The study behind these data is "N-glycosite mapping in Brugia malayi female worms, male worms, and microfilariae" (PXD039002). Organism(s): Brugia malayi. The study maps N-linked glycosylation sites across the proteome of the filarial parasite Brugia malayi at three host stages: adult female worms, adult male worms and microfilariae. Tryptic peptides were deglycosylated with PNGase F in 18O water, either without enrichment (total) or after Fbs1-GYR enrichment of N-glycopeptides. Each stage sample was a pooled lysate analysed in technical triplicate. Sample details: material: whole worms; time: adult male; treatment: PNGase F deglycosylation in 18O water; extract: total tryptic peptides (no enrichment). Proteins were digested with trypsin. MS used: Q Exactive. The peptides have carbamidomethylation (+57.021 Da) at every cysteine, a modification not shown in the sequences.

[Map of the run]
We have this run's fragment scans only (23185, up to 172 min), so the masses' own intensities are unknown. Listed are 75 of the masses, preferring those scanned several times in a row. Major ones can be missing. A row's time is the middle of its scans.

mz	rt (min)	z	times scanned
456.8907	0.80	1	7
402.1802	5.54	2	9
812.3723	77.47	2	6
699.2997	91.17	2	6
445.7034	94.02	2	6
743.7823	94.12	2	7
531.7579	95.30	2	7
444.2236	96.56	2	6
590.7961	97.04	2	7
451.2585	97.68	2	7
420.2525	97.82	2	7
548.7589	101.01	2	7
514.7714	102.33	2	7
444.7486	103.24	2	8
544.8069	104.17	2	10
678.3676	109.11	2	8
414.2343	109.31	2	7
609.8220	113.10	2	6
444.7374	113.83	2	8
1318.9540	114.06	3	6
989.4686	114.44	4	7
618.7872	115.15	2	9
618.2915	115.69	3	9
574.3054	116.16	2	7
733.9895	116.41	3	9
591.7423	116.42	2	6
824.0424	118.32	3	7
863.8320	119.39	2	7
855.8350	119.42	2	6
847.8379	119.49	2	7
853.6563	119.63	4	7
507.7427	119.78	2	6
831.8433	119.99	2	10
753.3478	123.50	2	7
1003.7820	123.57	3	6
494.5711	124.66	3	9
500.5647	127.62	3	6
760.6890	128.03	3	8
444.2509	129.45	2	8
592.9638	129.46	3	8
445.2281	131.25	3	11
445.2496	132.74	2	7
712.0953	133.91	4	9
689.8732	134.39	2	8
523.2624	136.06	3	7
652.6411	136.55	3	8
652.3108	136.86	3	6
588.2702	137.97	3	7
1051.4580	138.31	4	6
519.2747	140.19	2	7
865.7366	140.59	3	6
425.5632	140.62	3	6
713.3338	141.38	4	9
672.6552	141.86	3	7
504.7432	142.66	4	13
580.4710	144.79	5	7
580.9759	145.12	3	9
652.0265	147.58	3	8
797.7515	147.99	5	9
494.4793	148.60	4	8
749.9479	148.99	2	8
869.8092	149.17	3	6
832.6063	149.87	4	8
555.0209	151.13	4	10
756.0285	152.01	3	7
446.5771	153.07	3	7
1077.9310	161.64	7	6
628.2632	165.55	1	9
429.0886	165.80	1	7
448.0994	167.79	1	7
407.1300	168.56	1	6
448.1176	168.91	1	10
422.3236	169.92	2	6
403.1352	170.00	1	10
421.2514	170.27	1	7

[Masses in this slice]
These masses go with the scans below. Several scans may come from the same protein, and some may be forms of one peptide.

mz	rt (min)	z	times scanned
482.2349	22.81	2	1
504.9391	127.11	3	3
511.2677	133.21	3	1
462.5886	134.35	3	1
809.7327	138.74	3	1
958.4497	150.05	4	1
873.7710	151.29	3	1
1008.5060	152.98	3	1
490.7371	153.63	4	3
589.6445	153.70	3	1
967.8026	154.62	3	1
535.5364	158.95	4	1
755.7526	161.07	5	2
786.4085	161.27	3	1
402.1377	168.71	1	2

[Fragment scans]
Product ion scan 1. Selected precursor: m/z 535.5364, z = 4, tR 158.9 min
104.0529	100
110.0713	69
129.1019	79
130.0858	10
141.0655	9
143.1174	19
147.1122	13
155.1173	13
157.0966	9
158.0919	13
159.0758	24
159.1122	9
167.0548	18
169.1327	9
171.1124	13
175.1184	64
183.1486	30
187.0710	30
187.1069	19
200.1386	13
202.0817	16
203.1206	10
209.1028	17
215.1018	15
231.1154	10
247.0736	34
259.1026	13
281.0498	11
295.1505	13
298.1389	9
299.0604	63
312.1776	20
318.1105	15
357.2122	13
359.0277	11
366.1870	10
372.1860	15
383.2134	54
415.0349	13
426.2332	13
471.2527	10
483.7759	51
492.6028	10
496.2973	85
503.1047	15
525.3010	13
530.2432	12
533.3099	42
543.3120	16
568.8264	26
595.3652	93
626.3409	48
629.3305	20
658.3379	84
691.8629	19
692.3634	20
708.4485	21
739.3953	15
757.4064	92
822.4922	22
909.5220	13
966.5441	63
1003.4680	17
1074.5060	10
Marked peaks:
104.0529	immonium M
110.0713	immonium H
129.1019	internal-VG-CO
143.1174	internal-AV-CO
157.0966	internal-VG
158.0919	y1-NH3
159.0758	internal-DA-CO
159.1122	internal-SV-CO
171.1124	internal-AV
175.1184	y1
187.0710	internal-DA
187.1069	internal-SV
202.0817	internal-SN
203.1206	internal-VM-CO
209.1028	internal-AH
215.1018	internal-VD
231.1154	internal-VM
247.0736	internal-MD
259.1026	internal-GSN
295.1505	y2-NH3
312.1776	y2
318.1105	internal-MDA
357.2122	b3
366.1870	y3-NH3
372.1860	internal-GSNI
383.2134	y3
426.2332	b4-H2O
483.7759	y9^2
496.2973	y4
525.3010	b5-H2O
533.3099	y10^2
543.3120	b5
568.8264	y11^2
595.3652	y5
626.3409	y12^2
658.3379	b6
691.8629	y13^2
692.3634	y13^2 isotope
708.4485	y6
739.3953	b7-H2O
757.4064	b7
822.4922	y7
909.5220	y8
966.5441	y9
1003.4680	b9
1074.5060	b10
Best match: KVESVDVMDAVGSNIVIAHR
Confidence in the match: high
Source protein: NADH-ubiquinone oxidoreductase 75 kDa subunit, mitochondrial (Bma-nuo-5, A0A0K0JNQ8)

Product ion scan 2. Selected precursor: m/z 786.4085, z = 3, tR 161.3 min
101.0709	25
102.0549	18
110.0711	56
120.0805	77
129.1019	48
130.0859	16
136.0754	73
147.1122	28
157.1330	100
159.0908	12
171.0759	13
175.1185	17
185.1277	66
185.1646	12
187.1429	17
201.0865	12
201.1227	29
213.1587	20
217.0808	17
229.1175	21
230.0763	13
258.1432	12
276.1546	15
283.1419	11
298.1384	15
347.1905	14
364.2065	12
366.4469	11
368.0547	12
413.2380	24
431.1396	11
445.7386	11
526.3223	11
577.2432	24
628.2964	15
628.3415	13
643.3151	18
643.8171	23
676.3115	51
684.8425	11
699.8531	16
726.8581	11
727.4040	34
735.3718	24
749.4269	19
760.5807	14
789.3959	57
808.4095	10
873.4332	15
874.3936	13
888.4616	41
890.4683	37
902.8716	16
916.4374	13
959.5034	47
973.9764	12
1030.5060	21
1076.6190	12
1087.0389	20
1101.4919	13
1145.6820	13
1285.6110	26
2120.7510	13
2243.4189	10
Marked peaks:
102.0549	immonium E
129.1019	y1-H2O
130.0859	y1-NH3
147.1122	y1
157.1330	a2
185.1277	b2
185.1646	internal-VI-CO
201.0865	internal-EA
201.1227	internal-IS
213.1587	internal-VI
217.0808	internal-SE
229.1175	internal-LD
230.0763	internal-ND
258.1432	y2-H2O
276.1546	y2
347.1905	y3
413.2380	b4
431.1396	internal-DDAE
526.3223	b5
577.2432	y5
643.3151	b12^2
643.8171	b12^2 isotope
676.3115	y6
699.8531	b13^2
726.8581	b14-NH3^2
735.3718	b14^2
789.3959	y7
808.4095	y15^2
888.4616	y8
916.4374	y17^2
959.5034	y9
1030.5060	y19^2
1087.0389	y20^2
1285.6110	b12
Best match: AILDISEADKNDLAVIVDDAEK
Confidence in the match: high
Source protein: Moesin/ezrin/radixin homolog 1 (Bma-frm-1, A0A4E9FQZ8)

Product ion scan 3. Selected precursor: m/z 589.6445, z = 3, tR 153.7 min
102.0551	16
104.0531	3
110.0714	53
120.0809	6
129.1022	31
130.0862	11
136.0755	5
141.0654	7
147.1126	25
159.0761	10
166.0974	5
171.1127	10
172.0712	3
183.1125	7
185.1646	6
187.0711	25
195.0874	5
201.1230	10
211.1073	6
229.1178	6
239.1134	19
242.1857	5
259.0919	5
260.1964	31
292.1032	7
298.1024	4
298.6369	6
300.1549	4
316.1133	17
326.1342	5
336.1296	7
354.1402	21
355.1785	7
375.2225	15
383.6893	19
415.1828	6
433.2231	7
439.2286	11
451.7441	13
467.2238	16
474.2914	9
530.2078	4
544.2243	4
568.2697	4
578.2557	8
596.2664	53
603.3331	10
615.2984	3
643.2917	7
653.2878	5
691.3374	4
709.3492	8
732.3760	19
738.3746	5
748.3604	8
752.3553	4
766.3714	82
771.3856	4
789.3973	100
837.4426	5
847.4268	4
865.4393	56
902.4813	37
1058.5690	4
Marked peaks:
102.0551	immonium E
110.0714	immonium H
129.1022	y1-H2O
130.0862	y1-NH3
147.1126	y1
159.0761	internal-GE-CO
171.1127	internal-IG
187.0711	internal-GE
201.1230	internal-DI-CO
229.1178	internal-DI
239.1134	b2
242.1857	y2-H2O
259.0919	internal-EE
260.1964	y2
298.1024	internal-GEE-H2O
298.6369	b5^2
300.1549	internal-EIG
316.1133	internal-GEE
336.1296	b3-H2O
354.1402	b3
355.1785	b6^2
375.2225	y3
383.6893	b7^2
415.1828	internal-GEEV
433.2231	b8^2
439.2286	a4
451.7441	y8^2
467.2238	b4
474.2914	y4
568.2697	a5
578.2557	b5-H2O
596.2664	b5
603.3331	y5
691.3374	b6-H2O
709.3492	b6
732.3760	y6
738.3746	a7
748.3604	b7-H2O
766.3714	b7
771.3856	y7-H2O
789.3973	y7
837.4426	a8
847.4268	b8-H2O
865.4393	b8
902.4813	y8
1058.5690	y10
Best match: HTDIEIGVIGEEVDLK
Confidence in the match: high
Source protein: NADH-ubiquinone oxidoreductase 75 kDa subunit, mitochondrial (Bma-nuo-5, A0A0K0JNQ8)

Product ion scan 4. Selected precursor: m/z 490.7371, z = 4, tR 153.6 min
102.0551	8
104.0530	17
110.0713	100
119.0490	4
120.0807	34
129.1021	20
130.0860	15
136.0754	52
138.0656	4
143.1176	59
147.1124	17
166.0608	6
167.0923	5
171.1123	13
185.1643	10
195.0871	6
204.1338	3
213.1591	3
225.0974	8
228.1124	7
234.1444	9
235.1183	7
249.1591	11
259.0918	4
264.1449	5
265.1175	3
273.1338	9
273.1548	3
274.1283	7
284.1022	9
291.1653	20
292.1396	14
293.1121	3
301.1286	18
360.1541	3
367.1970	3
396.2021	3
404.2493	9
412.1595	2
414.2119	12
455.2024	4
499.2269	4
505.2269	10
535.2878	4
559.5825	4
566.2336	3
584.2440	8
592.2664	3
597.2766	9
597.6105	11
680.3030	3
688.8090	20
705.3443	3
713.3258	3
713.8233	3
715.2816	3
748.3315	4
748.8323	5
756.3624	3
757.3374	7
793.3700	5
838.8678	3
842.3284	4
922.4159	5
Marked peaks:
102.0551	immonium E
104.0530	immonium M
110.0713	immonium H
129.1021	y1-H2O
130.0860	y1-NH3
136.0754	immonium Y
143.1176	a2
147.1124	y1
167.0923	internal-GH-CO
171.1123	b2
185.1643	internal-VI-CO
195.0871	internal-GH
213.1591	internal-VI
234.1444	y2
235.1183	internal-HP
259.0918	internal-EE
265.1175	internal-YE-CO
273.1338	internal-YH-CO
273.1548	y3-H2O
291.1653	y3
292.1396	internal-HPG
293.1121	internal-YE
301.1286	internal-YH
404.2493	y4
414.2119	internal-IYH
455.2024	internal-YHPG
505.2269	y13^3
535.2878	y5
559.5825	y14^3
584.2440	internal-PGHYE
597.2766	y15^3
597.6105	y15^3 isotope
688.8090	y12^2
713.3258	b12^2
713.8233	b12^2 isotope
748.3315	y13-H2O^2
748.8323	y13-NH3^2
757.3374	y13^2
793.3700	y7
838.8678	y14^2
922.4159	y8
Best match: AVIYHPGHYEEEMIGSK
Confidence in the match: high
Source protein: Moesin/ezrin/radixin homolog 1 (Bma-frm-1, A0A4E9FQZ8)

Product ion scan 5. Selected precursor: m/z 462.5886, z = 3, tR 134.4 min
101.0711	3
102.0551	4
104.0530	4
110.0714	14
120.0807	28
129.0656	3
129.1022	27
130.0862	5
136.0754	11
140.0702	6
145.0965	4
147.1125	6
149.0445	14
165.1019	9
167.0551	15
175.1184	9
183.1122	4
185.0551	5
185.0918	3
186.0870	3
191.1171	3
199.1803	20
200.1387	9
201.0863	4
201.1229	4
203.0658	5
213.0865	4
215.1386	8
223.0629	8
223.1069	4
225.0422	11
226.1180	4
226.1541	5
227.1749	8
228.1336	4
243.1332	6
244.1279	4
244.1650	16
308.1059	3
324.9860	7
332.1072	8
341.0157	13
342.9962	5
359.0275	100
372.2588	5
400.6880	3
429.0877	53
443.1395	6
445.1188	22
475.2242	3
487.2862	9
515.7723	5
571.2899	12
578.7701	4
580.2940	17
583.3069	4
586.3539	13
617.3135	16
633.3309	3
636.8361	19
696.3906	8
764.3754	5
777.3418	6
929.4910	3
Marked peaks:
102.0551	immonium E
129.1022	y1-H2O
130.0862	y1-NH3
147.1125	y1
199.1803	a2
226.1541	y2-H2O
227.1749	b2
244.1650	y2
332.1072	internal-TDD
372.2588	y3
487.2862	y4
515.7723	y9^2
571.2899	y10-H2O^2
580.2940	y10^2
586.3539	y5
636.8361	y11^2
929.4910	y8
Best match: ILETDDIVDKPK
Confidence in the match: high
Source protein: Moesin/ezrin/radixin homolog 1 (Bma-frm-1, A0A4E9FQZ8)

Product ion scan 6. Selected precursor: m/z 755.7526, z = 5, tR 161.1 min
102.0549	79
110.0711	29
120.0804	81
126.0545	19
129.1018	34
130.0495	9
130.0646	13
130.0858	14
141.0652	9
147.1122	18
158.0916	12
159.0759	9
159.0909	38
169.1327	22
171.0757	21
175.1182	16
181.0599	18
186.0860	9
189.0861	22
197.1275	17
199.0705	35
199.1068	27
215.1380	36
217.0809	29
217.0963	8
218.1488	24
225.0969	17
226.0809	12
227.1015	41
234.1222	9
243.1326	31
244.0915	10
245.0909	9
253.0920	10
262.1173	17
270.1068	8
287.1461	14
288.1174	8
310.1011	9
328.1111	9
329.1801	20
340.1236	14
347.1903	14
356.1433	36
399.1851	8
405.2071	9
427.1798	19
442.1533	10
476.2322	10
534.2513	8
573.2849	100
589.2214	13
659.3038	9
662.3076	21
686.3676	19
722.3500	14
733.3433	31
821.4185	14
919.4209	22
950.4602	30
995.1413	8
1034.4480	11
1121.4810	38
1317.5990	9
Marked peaks:
102.0549	a1
110.0711	immonium H
120.0804	immonium F
129.1018	y1-H2O
130.0858	y1-NH3
141.0652	internal-AS-H2O
147.1122	y1
158.0916	internal-NA-CO
159.0759	internal-AS
186.0860	internal-NA
189.0861	a2
199.0705	b2-H2O
199.1068	internal-PE-CO
215.1380	internal-EI-CO
217.0809	b2
218.1488	y2
225.0969	internal-SH
226.0809	internal-EN-H2O
227.1015	internal-PE
234.1222	internal-NF-CO
243.1326	internal-EI
244.0915	internal-EN
253.0920	internal-HD
262.1173	internal-NF
270.1068	internal-ASE-H2O
287.1461	y5^2
288.1174	internal-ASE
328.1111	b3-H2O
329.1801	y3-H2O
340.1236	internal-SHD
347.1903	y3
356.1433	internal-PEE
427.1798	internal-PEEA
442.1533	b4-H2O
476.2322	y4
573.2849	y5
589.2214	b5-H2O
686.3676	y6
995.1413	y27^3
Best match: ESENFNASEIEIVSHDSHADKSDFTGELLPEEAK
Confidence in the match: fairly high
Source protein: Moesin/ezrin/radixin homolog 1 (Bma-frm-1, A0A4E9FQZ8)
Another precursor seems to contribute: KLDFSMVEPVSDWAQETER [z=3] - y1 175.1182, y3 405.2071, y4 534.2513, y5 662.3076, b6 722.3500, y6 733.3433, b7 821.4185, y7 919.4209, b8 950.4602, y8 1034.4480, y9 1121.4810, y11 1317.5990

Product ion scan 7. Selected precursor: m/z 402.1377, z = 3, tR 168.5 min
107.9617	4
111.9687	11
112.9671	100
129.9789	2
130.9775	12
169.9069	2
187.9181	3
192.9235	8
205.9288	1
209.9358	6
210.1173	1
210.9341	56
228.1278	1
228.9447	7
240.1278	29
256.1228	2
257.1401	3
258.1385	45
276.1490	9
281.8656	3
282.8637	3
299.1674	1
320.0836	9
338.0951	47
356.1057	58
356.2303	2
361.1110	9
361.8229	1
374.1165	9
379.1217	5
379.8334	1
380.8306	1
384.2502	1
Marked peaks: none made
Best match: unidentified

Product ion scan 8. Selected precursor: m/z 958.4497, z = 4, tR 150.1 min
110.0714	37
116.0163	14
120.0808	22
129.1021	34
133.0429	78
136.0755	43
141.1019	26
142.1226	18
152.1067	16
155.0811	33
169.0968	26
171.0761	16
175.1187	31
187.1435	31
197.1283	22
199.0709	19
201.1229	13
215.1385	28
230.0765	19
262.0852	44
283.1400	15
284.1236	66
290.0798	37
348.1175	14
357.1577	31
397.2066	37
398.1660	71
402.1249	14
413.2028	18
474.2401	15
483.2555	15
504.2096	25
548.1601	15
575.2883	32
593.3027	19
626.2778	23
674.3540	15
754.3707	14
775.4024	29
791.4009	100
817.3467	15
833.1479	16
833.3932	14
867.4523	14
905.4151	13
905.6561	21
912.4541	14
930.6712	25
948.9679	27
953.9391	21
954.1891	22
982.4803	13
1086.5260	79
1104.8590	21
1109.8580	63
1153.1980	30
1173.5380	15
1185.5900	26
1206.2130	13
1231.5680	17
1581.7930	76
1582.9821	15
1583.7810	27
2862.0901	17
Marked peaks:
110.0714	immonium H
133.0429	immonium C(cam)
136.0755	immonium Y
141.1019	internal-PA-CO
155.0811	internal-PG
169.0968	internal-PA
175.1187	y1
187.1435	a2
197.1283	b2-H2O
201.1229	internal-TV
215.1385	b2
230.0765	internal-ND
262.0852	internal-TC
283.1400	internal-PAN
284.1236	internal-PGE
290.0798	internal-CE
357.1577	b3-H2O
397.2066	internal-IPGE
398.1660	internal-PAND
402.1249	internal-N(deam)GND
413.2028	internal-SDIP
474.2401	y4
504.2096	b4
575.2883	y5
593.3027	y11^2
626.2778	internal-PANDID
674.3540	y6
775.4024	y7
791.4009	y15^2
912.4541	y8
948.9679	y18^2
953.9391	precursor-H2O^4
954.1891	precursor-NH3^4
1086.5260	y10
1109.8580	y31^3
1173.5380	y22^2
1185.5900	y11
1206.2130	y33^3
1581.7930	y15
Best match: LTCEPANDIDKIN(deam)GNDYSDIPGELVSSHTVTQGNR
Confidence in the match: medium
Could also be: LTCEPAN(deam)DIDKINGNDYSDIPGELVSSHTVTQGNR [very low]
Source protein: Moesin/ezrin/radixin homolog 1 (Bma-frm-1, A0A4E9FQZ8)

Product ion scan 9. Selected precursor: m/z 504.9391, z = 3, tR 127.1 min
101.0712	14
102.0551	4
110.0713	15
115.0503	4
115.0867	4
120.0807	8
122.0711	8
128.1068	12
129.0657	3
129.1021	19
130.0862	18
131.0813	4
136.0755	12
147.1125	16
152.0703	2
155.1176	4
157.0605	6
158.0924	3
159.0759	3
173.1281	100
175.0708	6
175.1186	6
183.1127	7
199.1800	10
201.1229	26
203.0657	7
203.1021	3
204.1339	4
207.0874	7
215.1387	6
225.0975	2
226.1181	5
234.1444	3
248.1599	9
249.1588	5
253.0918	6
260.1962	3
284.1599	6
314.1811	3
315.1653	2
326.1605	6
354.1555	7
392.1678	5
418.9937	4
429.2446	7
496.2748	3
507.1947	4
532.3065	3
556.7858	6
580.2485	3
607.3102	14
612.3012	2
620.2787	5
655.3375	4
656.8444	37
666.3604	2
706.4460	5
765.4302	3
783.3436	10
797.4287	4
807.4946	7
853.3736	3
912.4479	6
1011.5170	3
Marked peaks:
101.0712	immonium Q
110.0713	immonium H
129.1021	y1-H2O
130.0862	y1-NH3
147.1125	y1
173.1281	a2
183.1127	b2-H2O
201.1229	b2
203.1021	internal-TT
215.1387	internal-IT
225.0975	internal-DH-CO
248.1599	y2
253.0918	internal-DH
532.3065	y5
556.7858	y10^2
607.3102	y11^2
656.8444	y12^2
797.4287	y7
912.4479	y8
1011.5170	y9
Best match: TVVTTVDHQGNITK
Confidence in the match: high
Source protein: Moesin/ezrin/radixin homolog 1 (Bma-frm-1, A0A4E9FQZ8)

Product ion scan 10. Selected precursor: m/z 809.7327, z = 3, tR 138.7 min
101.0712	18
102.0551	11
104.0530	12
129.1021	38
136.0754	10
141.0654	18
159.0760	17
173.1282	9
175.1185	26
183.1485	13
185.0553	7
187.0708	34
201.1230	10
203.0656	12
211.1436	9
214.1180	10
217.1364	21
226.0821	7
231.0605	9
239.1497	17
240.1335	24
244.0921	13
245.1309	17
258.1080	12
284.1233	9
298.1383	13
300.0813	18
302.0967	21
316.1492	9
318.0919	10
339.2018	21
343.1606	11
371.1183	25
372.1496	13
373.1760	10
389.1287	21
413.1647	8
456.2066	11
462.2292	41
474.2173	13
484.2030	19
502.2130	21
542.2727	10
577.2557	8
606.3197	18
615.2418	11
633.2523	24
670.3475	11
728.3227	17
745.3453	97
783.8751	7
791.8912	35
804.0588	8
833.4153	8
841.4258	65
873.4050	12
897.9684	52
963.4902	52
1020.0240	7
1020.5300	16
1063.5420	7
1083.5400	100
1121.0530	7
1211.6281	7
Marked peaks:
101.0712	immonium Q
102.0551	immonium E
104.0530	immonium M
159.0760	a2
173.1282	internal-SL-CO
175.1185	y1
183.1485	internal-PL-CO
185.0553	internal-DS-H2O
187.0708	b2
201.1230	internal-SL
203.0656	internal-DS
211.1436	internal-PL
214.1180	internal-VN
217.1364	internal-LM-CO
226.0821	internal-NE-H2O
231.0605	internal-DD
244.0921	internal-NE
245.1309	internal-LM
258.1080	internal-EQ
284.1233	internal-PAD
298.1383	internal-DSL-H2O
300.0813	internal-DDS-H2O
302.0967	b3
316.1492	internal-DSL
318.0919	internal-DDS
339.2018	internal-PLQ
343.1606	internal-VNE
371.1183	b4-H2O
372.1496	internal-NEQ
373.1760	y7^2
389.1287	b4
462.2292	y4
474.2173	a5
484.2030	b5-H2O
502.2130	b5
542.2727	y10^2
577.2557	y5
606.3197	y11^2
615.2418	b6-H2O
633.2523	b6
670.3475	y12^2
728.3227	b7-H2O
745.3453	y7
791.8912	y14^2
804.0588	precursor-NH3^3
833.4153	b15-NH3^2
841.4258	y15^2
873.4050	y8
897.9684	y16^2
963.4902	y17^2
1020.0240	y18^2
1020.5300	y18^2 isotope
1063.5420	y19^2
1083.5400	y10
1121.0530	y20^2
1211.6281	y11
Best match: ADDSLMIVNEQKPLQPADSAER
Confidence in the match: high
Source protein: Uncharacterized protein (Bm10242, A0A4E9F7U7)

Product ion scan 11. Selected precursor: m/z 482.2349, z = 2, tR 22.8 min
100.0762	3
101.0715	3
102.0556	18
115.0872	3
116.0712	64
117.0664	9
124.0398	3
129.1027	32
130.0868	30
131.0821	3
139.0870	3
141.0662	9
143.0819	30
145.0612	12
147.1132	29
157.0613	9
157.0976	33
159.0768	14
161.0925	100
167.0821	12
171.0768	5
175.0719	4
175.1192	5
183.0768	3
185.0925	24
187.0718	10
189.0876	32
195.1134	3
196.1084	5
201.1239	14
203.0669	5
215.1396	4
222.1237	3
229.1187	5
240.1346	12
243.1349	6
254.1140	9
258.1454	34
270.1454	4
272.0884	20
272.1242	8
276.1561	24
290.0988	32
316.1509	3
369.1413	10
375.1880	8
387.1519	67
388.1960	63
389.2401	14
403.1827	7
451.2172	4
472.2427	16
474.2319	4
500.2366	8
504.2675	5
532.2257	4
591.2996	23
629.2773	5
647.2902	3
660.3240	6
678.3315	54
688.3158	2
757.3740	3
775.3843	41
Marked peaks:
102.0556	immonium E
129.1027	y1-H2O
130.0868	y1-NH3
147.1132	y1
157.0613	internal-SS-H2O
157.0976	internal-SP-CO
161.0925	a2
167.0821	internal-SP-H2O
171.0768	b2-H2O
175.0719	internal-SS
185.0925	internal-SP
189.0876	b2
201.1239	internal-DI-CO
203.0669	internal-SD
215.1396	internal-IE-CO
229.1187	internal-DI
243.1349	internal-IE
254.1140	internal-SPS-H2O
258.1454	a3
272.0884	internal-SSD-H2O
272.1242	internal-SPS
276.1561	y2
290.0988	internal-SSD
316.1509	internal-SDI
387.1519	internal-PSSD
388.1960	y7^2
389.2401	y3
403.1827	internal-SSDI
500.2366	internal-PSSDI
504.2675	y4
591.2996	y5
629.2773	internal-PSSDIE
660.3240	y6-H2O
678.3315	y6
688.3158	b7
757.3740	y7-H2O
775.3843	y7
Best match: TSPSSDIEK
Confidence in the match: high
Source protein: Moesin/ezrin/radixin homolog 1 (Bma-frm-1, A0A4E9FQZ8)

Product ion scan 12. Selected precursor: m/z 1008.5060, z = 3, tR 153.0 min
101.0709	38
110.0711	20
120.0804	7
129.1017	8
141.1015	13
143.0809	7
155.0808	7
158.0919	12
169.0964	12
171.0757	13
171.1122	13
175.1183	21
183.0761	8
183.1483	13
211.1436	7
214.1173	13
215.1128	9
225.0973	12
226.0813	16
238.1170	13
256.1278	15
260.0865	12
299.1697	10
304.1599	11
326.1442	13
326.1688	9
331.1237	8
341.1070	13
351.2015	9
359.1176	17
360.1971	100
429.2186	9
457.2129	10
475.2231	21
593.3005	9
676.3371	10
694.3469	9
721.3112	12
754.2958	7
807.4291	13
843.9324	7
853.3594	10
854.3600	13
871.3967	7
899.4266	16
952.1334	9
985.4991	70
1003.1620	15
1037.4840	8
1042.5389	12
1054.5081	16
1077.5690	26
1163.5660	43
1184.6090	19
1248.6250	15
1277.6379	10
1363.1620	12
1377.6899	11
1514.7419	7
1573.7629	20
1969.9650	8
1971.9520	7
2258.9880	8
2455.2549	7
Marked peaks:
101.0709	immonium Q
110.0711	immonium H
141.1015	internal-PA-CO
158.0919	y1-NH3
169.0964	internal-PA
171.1122	b2
175.1183	y1
183.1483	internal-IP-CO
211.1436	internal-IP
214.1173	internal-NV
215.1128	y2-NH3
225.0973	internal-SH
238.1170	y5^2
256.1278	internal-PAS
299.1697	b3
326.1442	internal-SHT
341.1070	internal-NDE-H2O
359.1176	internal-NDE
360.1971	y4
475.2231	y5
593.3005	internal-PASLSH
754.2958	b7-NH3
853.3594	b8-NH3
854.3600	y8
985.4991	y19^2
1037.4840	b10-NH3
1054.5081	b10
1077.5690	y21^2
1163.5660	y11
1248.6250	y24^2
1363.1620	y26^2
1377.6899	y13
1514.7419	y14
1969.9650	y19
Best match: VAQNDENVAIPASLSHTLPLVYSEN(deam)GAGR
Confidence in the match: fairly high
Source protein: Moesin/ezrin/radixin homolog 1 (Bma-frm-1, A0A4E9FQZ8)

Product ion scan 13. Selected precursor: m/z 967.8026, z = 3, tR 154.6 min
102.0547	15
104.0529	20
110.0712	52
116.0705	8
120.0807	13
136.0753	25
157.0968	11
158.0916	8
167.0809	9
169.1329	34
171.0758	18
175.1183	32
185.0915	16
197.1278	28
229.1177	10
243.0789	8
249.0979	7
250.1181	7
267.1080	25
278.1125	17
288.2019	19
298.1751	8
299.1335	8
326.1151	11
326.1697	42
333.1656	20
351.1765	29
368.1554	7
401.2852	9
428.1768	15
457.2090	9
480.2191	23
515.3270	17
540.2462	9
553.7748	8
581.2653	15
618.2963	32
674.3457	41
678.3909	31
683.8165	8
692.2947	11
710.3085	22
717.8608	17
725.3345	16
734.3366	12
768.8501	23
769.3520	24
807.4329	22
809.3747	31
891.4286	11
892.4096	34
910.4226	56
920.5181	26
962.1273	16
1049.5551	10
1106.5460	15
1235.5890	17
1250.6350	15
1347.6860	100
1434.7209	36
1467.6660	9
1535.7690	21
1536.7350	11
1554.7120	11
Marked peaks:
102.0547	immonium E
104.0529	immonium M
110.0712	immonium H
136.0753	immonium Y
157.0968	internal-SP-CO
158.0916	y1-NH3
167.0809	internal-SP-H2O
169.1329	internal-PV-CO
175.1183	y1
185.0915	internal-SP
197.1278	internal-PV
229.1177	internal-EV
249.0979	internal-HE-H2O
250.1181	internal-YN-CO
267.1080	internal-HE
278.1125	internal-YN
288.2019	y2
298.1751	internal-VTP
299.1335	internal-PSN
326.1697	internal-PVE
333.1656	b3-H2O
351.1765	b3
368.1554	internal-HET
401.2852	y3
428.1768	internal-PSNE
457.2090	internal-PVEM
480.2191	b4
515.3270	y4
553.7748	b10^2
581.2653	b5
618.2963	b11^2
674.3457	y11^2
678.3909	y5
683.8165	b12^2
692.2947	b6-H2O
710.3085	b6
717.8608	y12^2
725.3345	b13-H2O^2
734.3366	b13^2
768.8501	b14-H2O^2
769.3520	b14-H2O^2 isotope
807.4329	y6
809.3747	b7
892.4096	b8-H2O
910.4226	b8
920.5181	y7
962.1273	precursor-NH3^3
1049.5551	y8
1106.5460	b10
1235.5890	b11
1250.6350	y10
1347.6860	y11
1434.7209	y12
1467.6660	b13
1535.7690	y13
1554.7120	b14
Best match: NVHETEVTPVEMTSPSNELEYNILR
Confidence in the match: high
Source protein: Moesin/ezrin/radixin homolog 1 (Bma-frm-1, A0A4E9FQZ8)

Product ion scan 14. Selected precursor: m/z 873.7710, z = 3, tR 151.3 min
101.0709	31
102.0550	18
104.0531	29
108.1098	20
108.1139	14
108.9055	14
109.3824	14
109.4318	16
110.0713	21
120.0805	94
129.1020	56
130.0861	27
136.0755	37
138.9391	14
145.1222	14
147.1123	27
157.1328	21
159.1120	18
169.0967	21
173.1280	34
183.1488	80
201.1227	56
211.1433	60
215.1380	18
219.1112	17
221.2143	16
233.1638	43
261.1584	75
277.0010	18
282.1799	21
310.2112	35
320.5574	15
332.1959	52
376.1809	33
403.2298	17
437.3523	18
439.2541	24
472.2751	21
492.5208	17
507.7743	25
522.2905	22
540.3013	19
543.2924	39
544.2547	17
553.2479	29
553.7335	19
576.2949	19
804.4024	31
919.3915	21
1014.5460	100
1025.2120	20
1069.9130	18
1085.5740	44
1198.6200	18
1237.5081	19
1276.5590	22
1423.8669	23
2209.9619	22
Marked peaks:
101.0709	immonium Q
102.0550	immonium E
104.0531	immonium M
120.0805	immonium F
129.1020	y1-H2O
130.0861	y1-NH3
147.1123	y1
233.1638	a2
261.1584	b2
282.1799	internal-API
310.2112	internal-PIV
332.1959	b3
376.1809	y3
439.2541	internal-PIVE
507.7743	y9^2
540.3013	internal-PIVET
543.2924	y10^2
576.2949	y5
804.4024	y7
1014.5460	y9
1085.5740	y10
Best match: LFALN(deam)GNENMTSLQAPIVETVDNK
Confidence in the match: medium
Could also be: LFALNGN(deam)ENMTSLQAPIVETVDNK [very low]; LFALNGNEN(deam)MTSLQAPIVETVDNK [very low]
Source protein: Moesin/ezrin/radixin homolog 1 (Bma-frm-1, A0A4E9FQZ8)

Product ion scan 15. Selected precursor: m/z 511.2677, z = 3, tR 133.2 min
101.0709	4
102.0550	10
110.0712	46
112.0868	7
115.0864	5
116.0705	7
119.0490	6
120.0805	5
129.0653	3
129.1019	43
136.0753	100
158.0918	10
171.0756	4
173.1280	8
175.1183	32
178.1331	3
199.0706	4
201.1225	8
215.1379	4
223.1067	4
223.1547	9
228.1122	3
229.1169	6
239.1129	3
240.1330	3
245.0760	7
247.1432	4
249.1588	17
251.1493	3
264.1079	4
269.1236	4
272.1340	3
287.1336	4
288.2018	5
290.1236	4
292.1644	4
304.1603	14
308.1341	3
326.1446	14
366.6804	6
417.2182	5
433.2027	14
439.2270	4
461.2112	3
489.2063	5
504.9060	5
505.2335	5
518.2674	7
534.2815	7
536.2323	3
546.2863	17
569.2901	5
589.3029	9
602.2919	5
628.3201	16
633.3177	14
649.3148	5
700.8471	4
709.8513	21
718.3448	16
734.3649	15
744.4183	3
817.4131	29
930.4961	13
Marked peaks:
101.0709	immonium Q
102.0550	immonium E
110.0712	immonium H
112.0868	immonium R-NH3
136.0753	immonium Y
158.0918	y1-NH3
175.1183	y1
201.1225	internal-VE-CO
223.1547	internal-HI-CO
229.1169	internal-VE
239.1129	internal-TH
249.1588	a2
251.1493	internal-HI
272.1340	y2-NH3
308.1341	internal-STH-H2O
326.1446	internal-STH
417.2182	y3
439.2270	internal-STHI
489.2063	internal-YSTH
518.2674	y4
534.2815	y9^2
589.3029	y5
602.2919	b5
628.3201	y11^2
700.8471	y12-H2O^2
709.8513	y12^2
718.3448	y6
817.4131	y7
930.4961	y8
Best match: IYSTHIVEATQNR
Confidence in the match: high
Source protein: Moesin/ezrin/radixin homolog 1 (Bma-frm-1, A0A4E9FQZ8)
Another precursor seems to contribute: YKEDLM(ox)TSLEER [z=3] - b2 292.1644, y2 304.1603, y3 433.2027, b4 536.2323, y4 546.2863, y5 633.3177, b5 649.3148, y6 734.3649

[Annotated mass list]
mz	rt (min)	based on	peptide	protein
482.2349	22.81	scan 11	TSPSSDIEK	Bma-frm-1
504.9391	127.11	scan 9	TVVTTVDHQGNITK	Bma-frm-1
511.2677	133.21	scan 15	IYSTHIVEATQNR	Bma-frm-1
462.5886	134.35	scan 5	ILETDDIVDKPK	Bma-frm-1
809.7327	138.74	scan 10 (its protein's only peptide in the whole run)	ADDSLMIVNEQKPLQPADSAER	Uncharacterized protein (A0A4E9F7U7) (rests on one peptide)
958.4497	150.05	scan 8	LTCEPANDIDKIN(deam)GNDYSDIPGELVSSHTVTQGNR (uncertain)	Bma-frm-1
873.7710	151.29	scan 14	LFALN(deam)GNENMTSLQAPIVETVDNK (uncertain)	Bma-frm-1
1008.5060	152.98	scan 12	VAQNDENVAIPASLSHTLPLVYSEN(deam)GAGR	Bma-frm-1
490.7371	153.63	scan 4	AVIYHPGHYEEEMIGSK	Bma-frm-1
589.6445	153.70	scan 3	HTDIEIGVIGEEVDLK	Bma-nuo-5
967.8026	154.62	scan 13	NVHETEVTPVEMTSPSNELEYNILR	Bma-frm-1
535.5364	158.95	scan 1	KVESVDVMDAVGSNIVIAHR	Bma-nuo-5
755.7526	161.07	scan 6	ESENFNASEIEIVSHDSHADKSDFTGELLPEEAK	Bma-frm-1
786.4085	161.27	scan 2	AILDISEADKNDLAVIVDDAEK	Bma-frm-1
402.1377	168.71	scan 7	unknown	-

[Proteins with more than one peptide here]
- Scans 1 and 3: 2 peptides of NADH-ubiquinone oxidoreductase 75 kDa subunit, mitochondrial (Bma-nuo-5, A0A0K0JNQ8). These scans cover residues 264-283 and 441-456 of its 745 residues.
- Scans 2, 4, 5, 6, 8, 9, 11, 12, 13, 14 and 15: 11 peptides of Moesin/ezrin/radixin homolog 1 (Bma-frm-1, A0A4E9FQZ8). These scans cover residues 349-377, 392-404, 516-532, 611-622, 897-918, 1805-1829, 2041-2049, 2062-2095, 2137-2150 and 2190-2248 of its 2312 residues.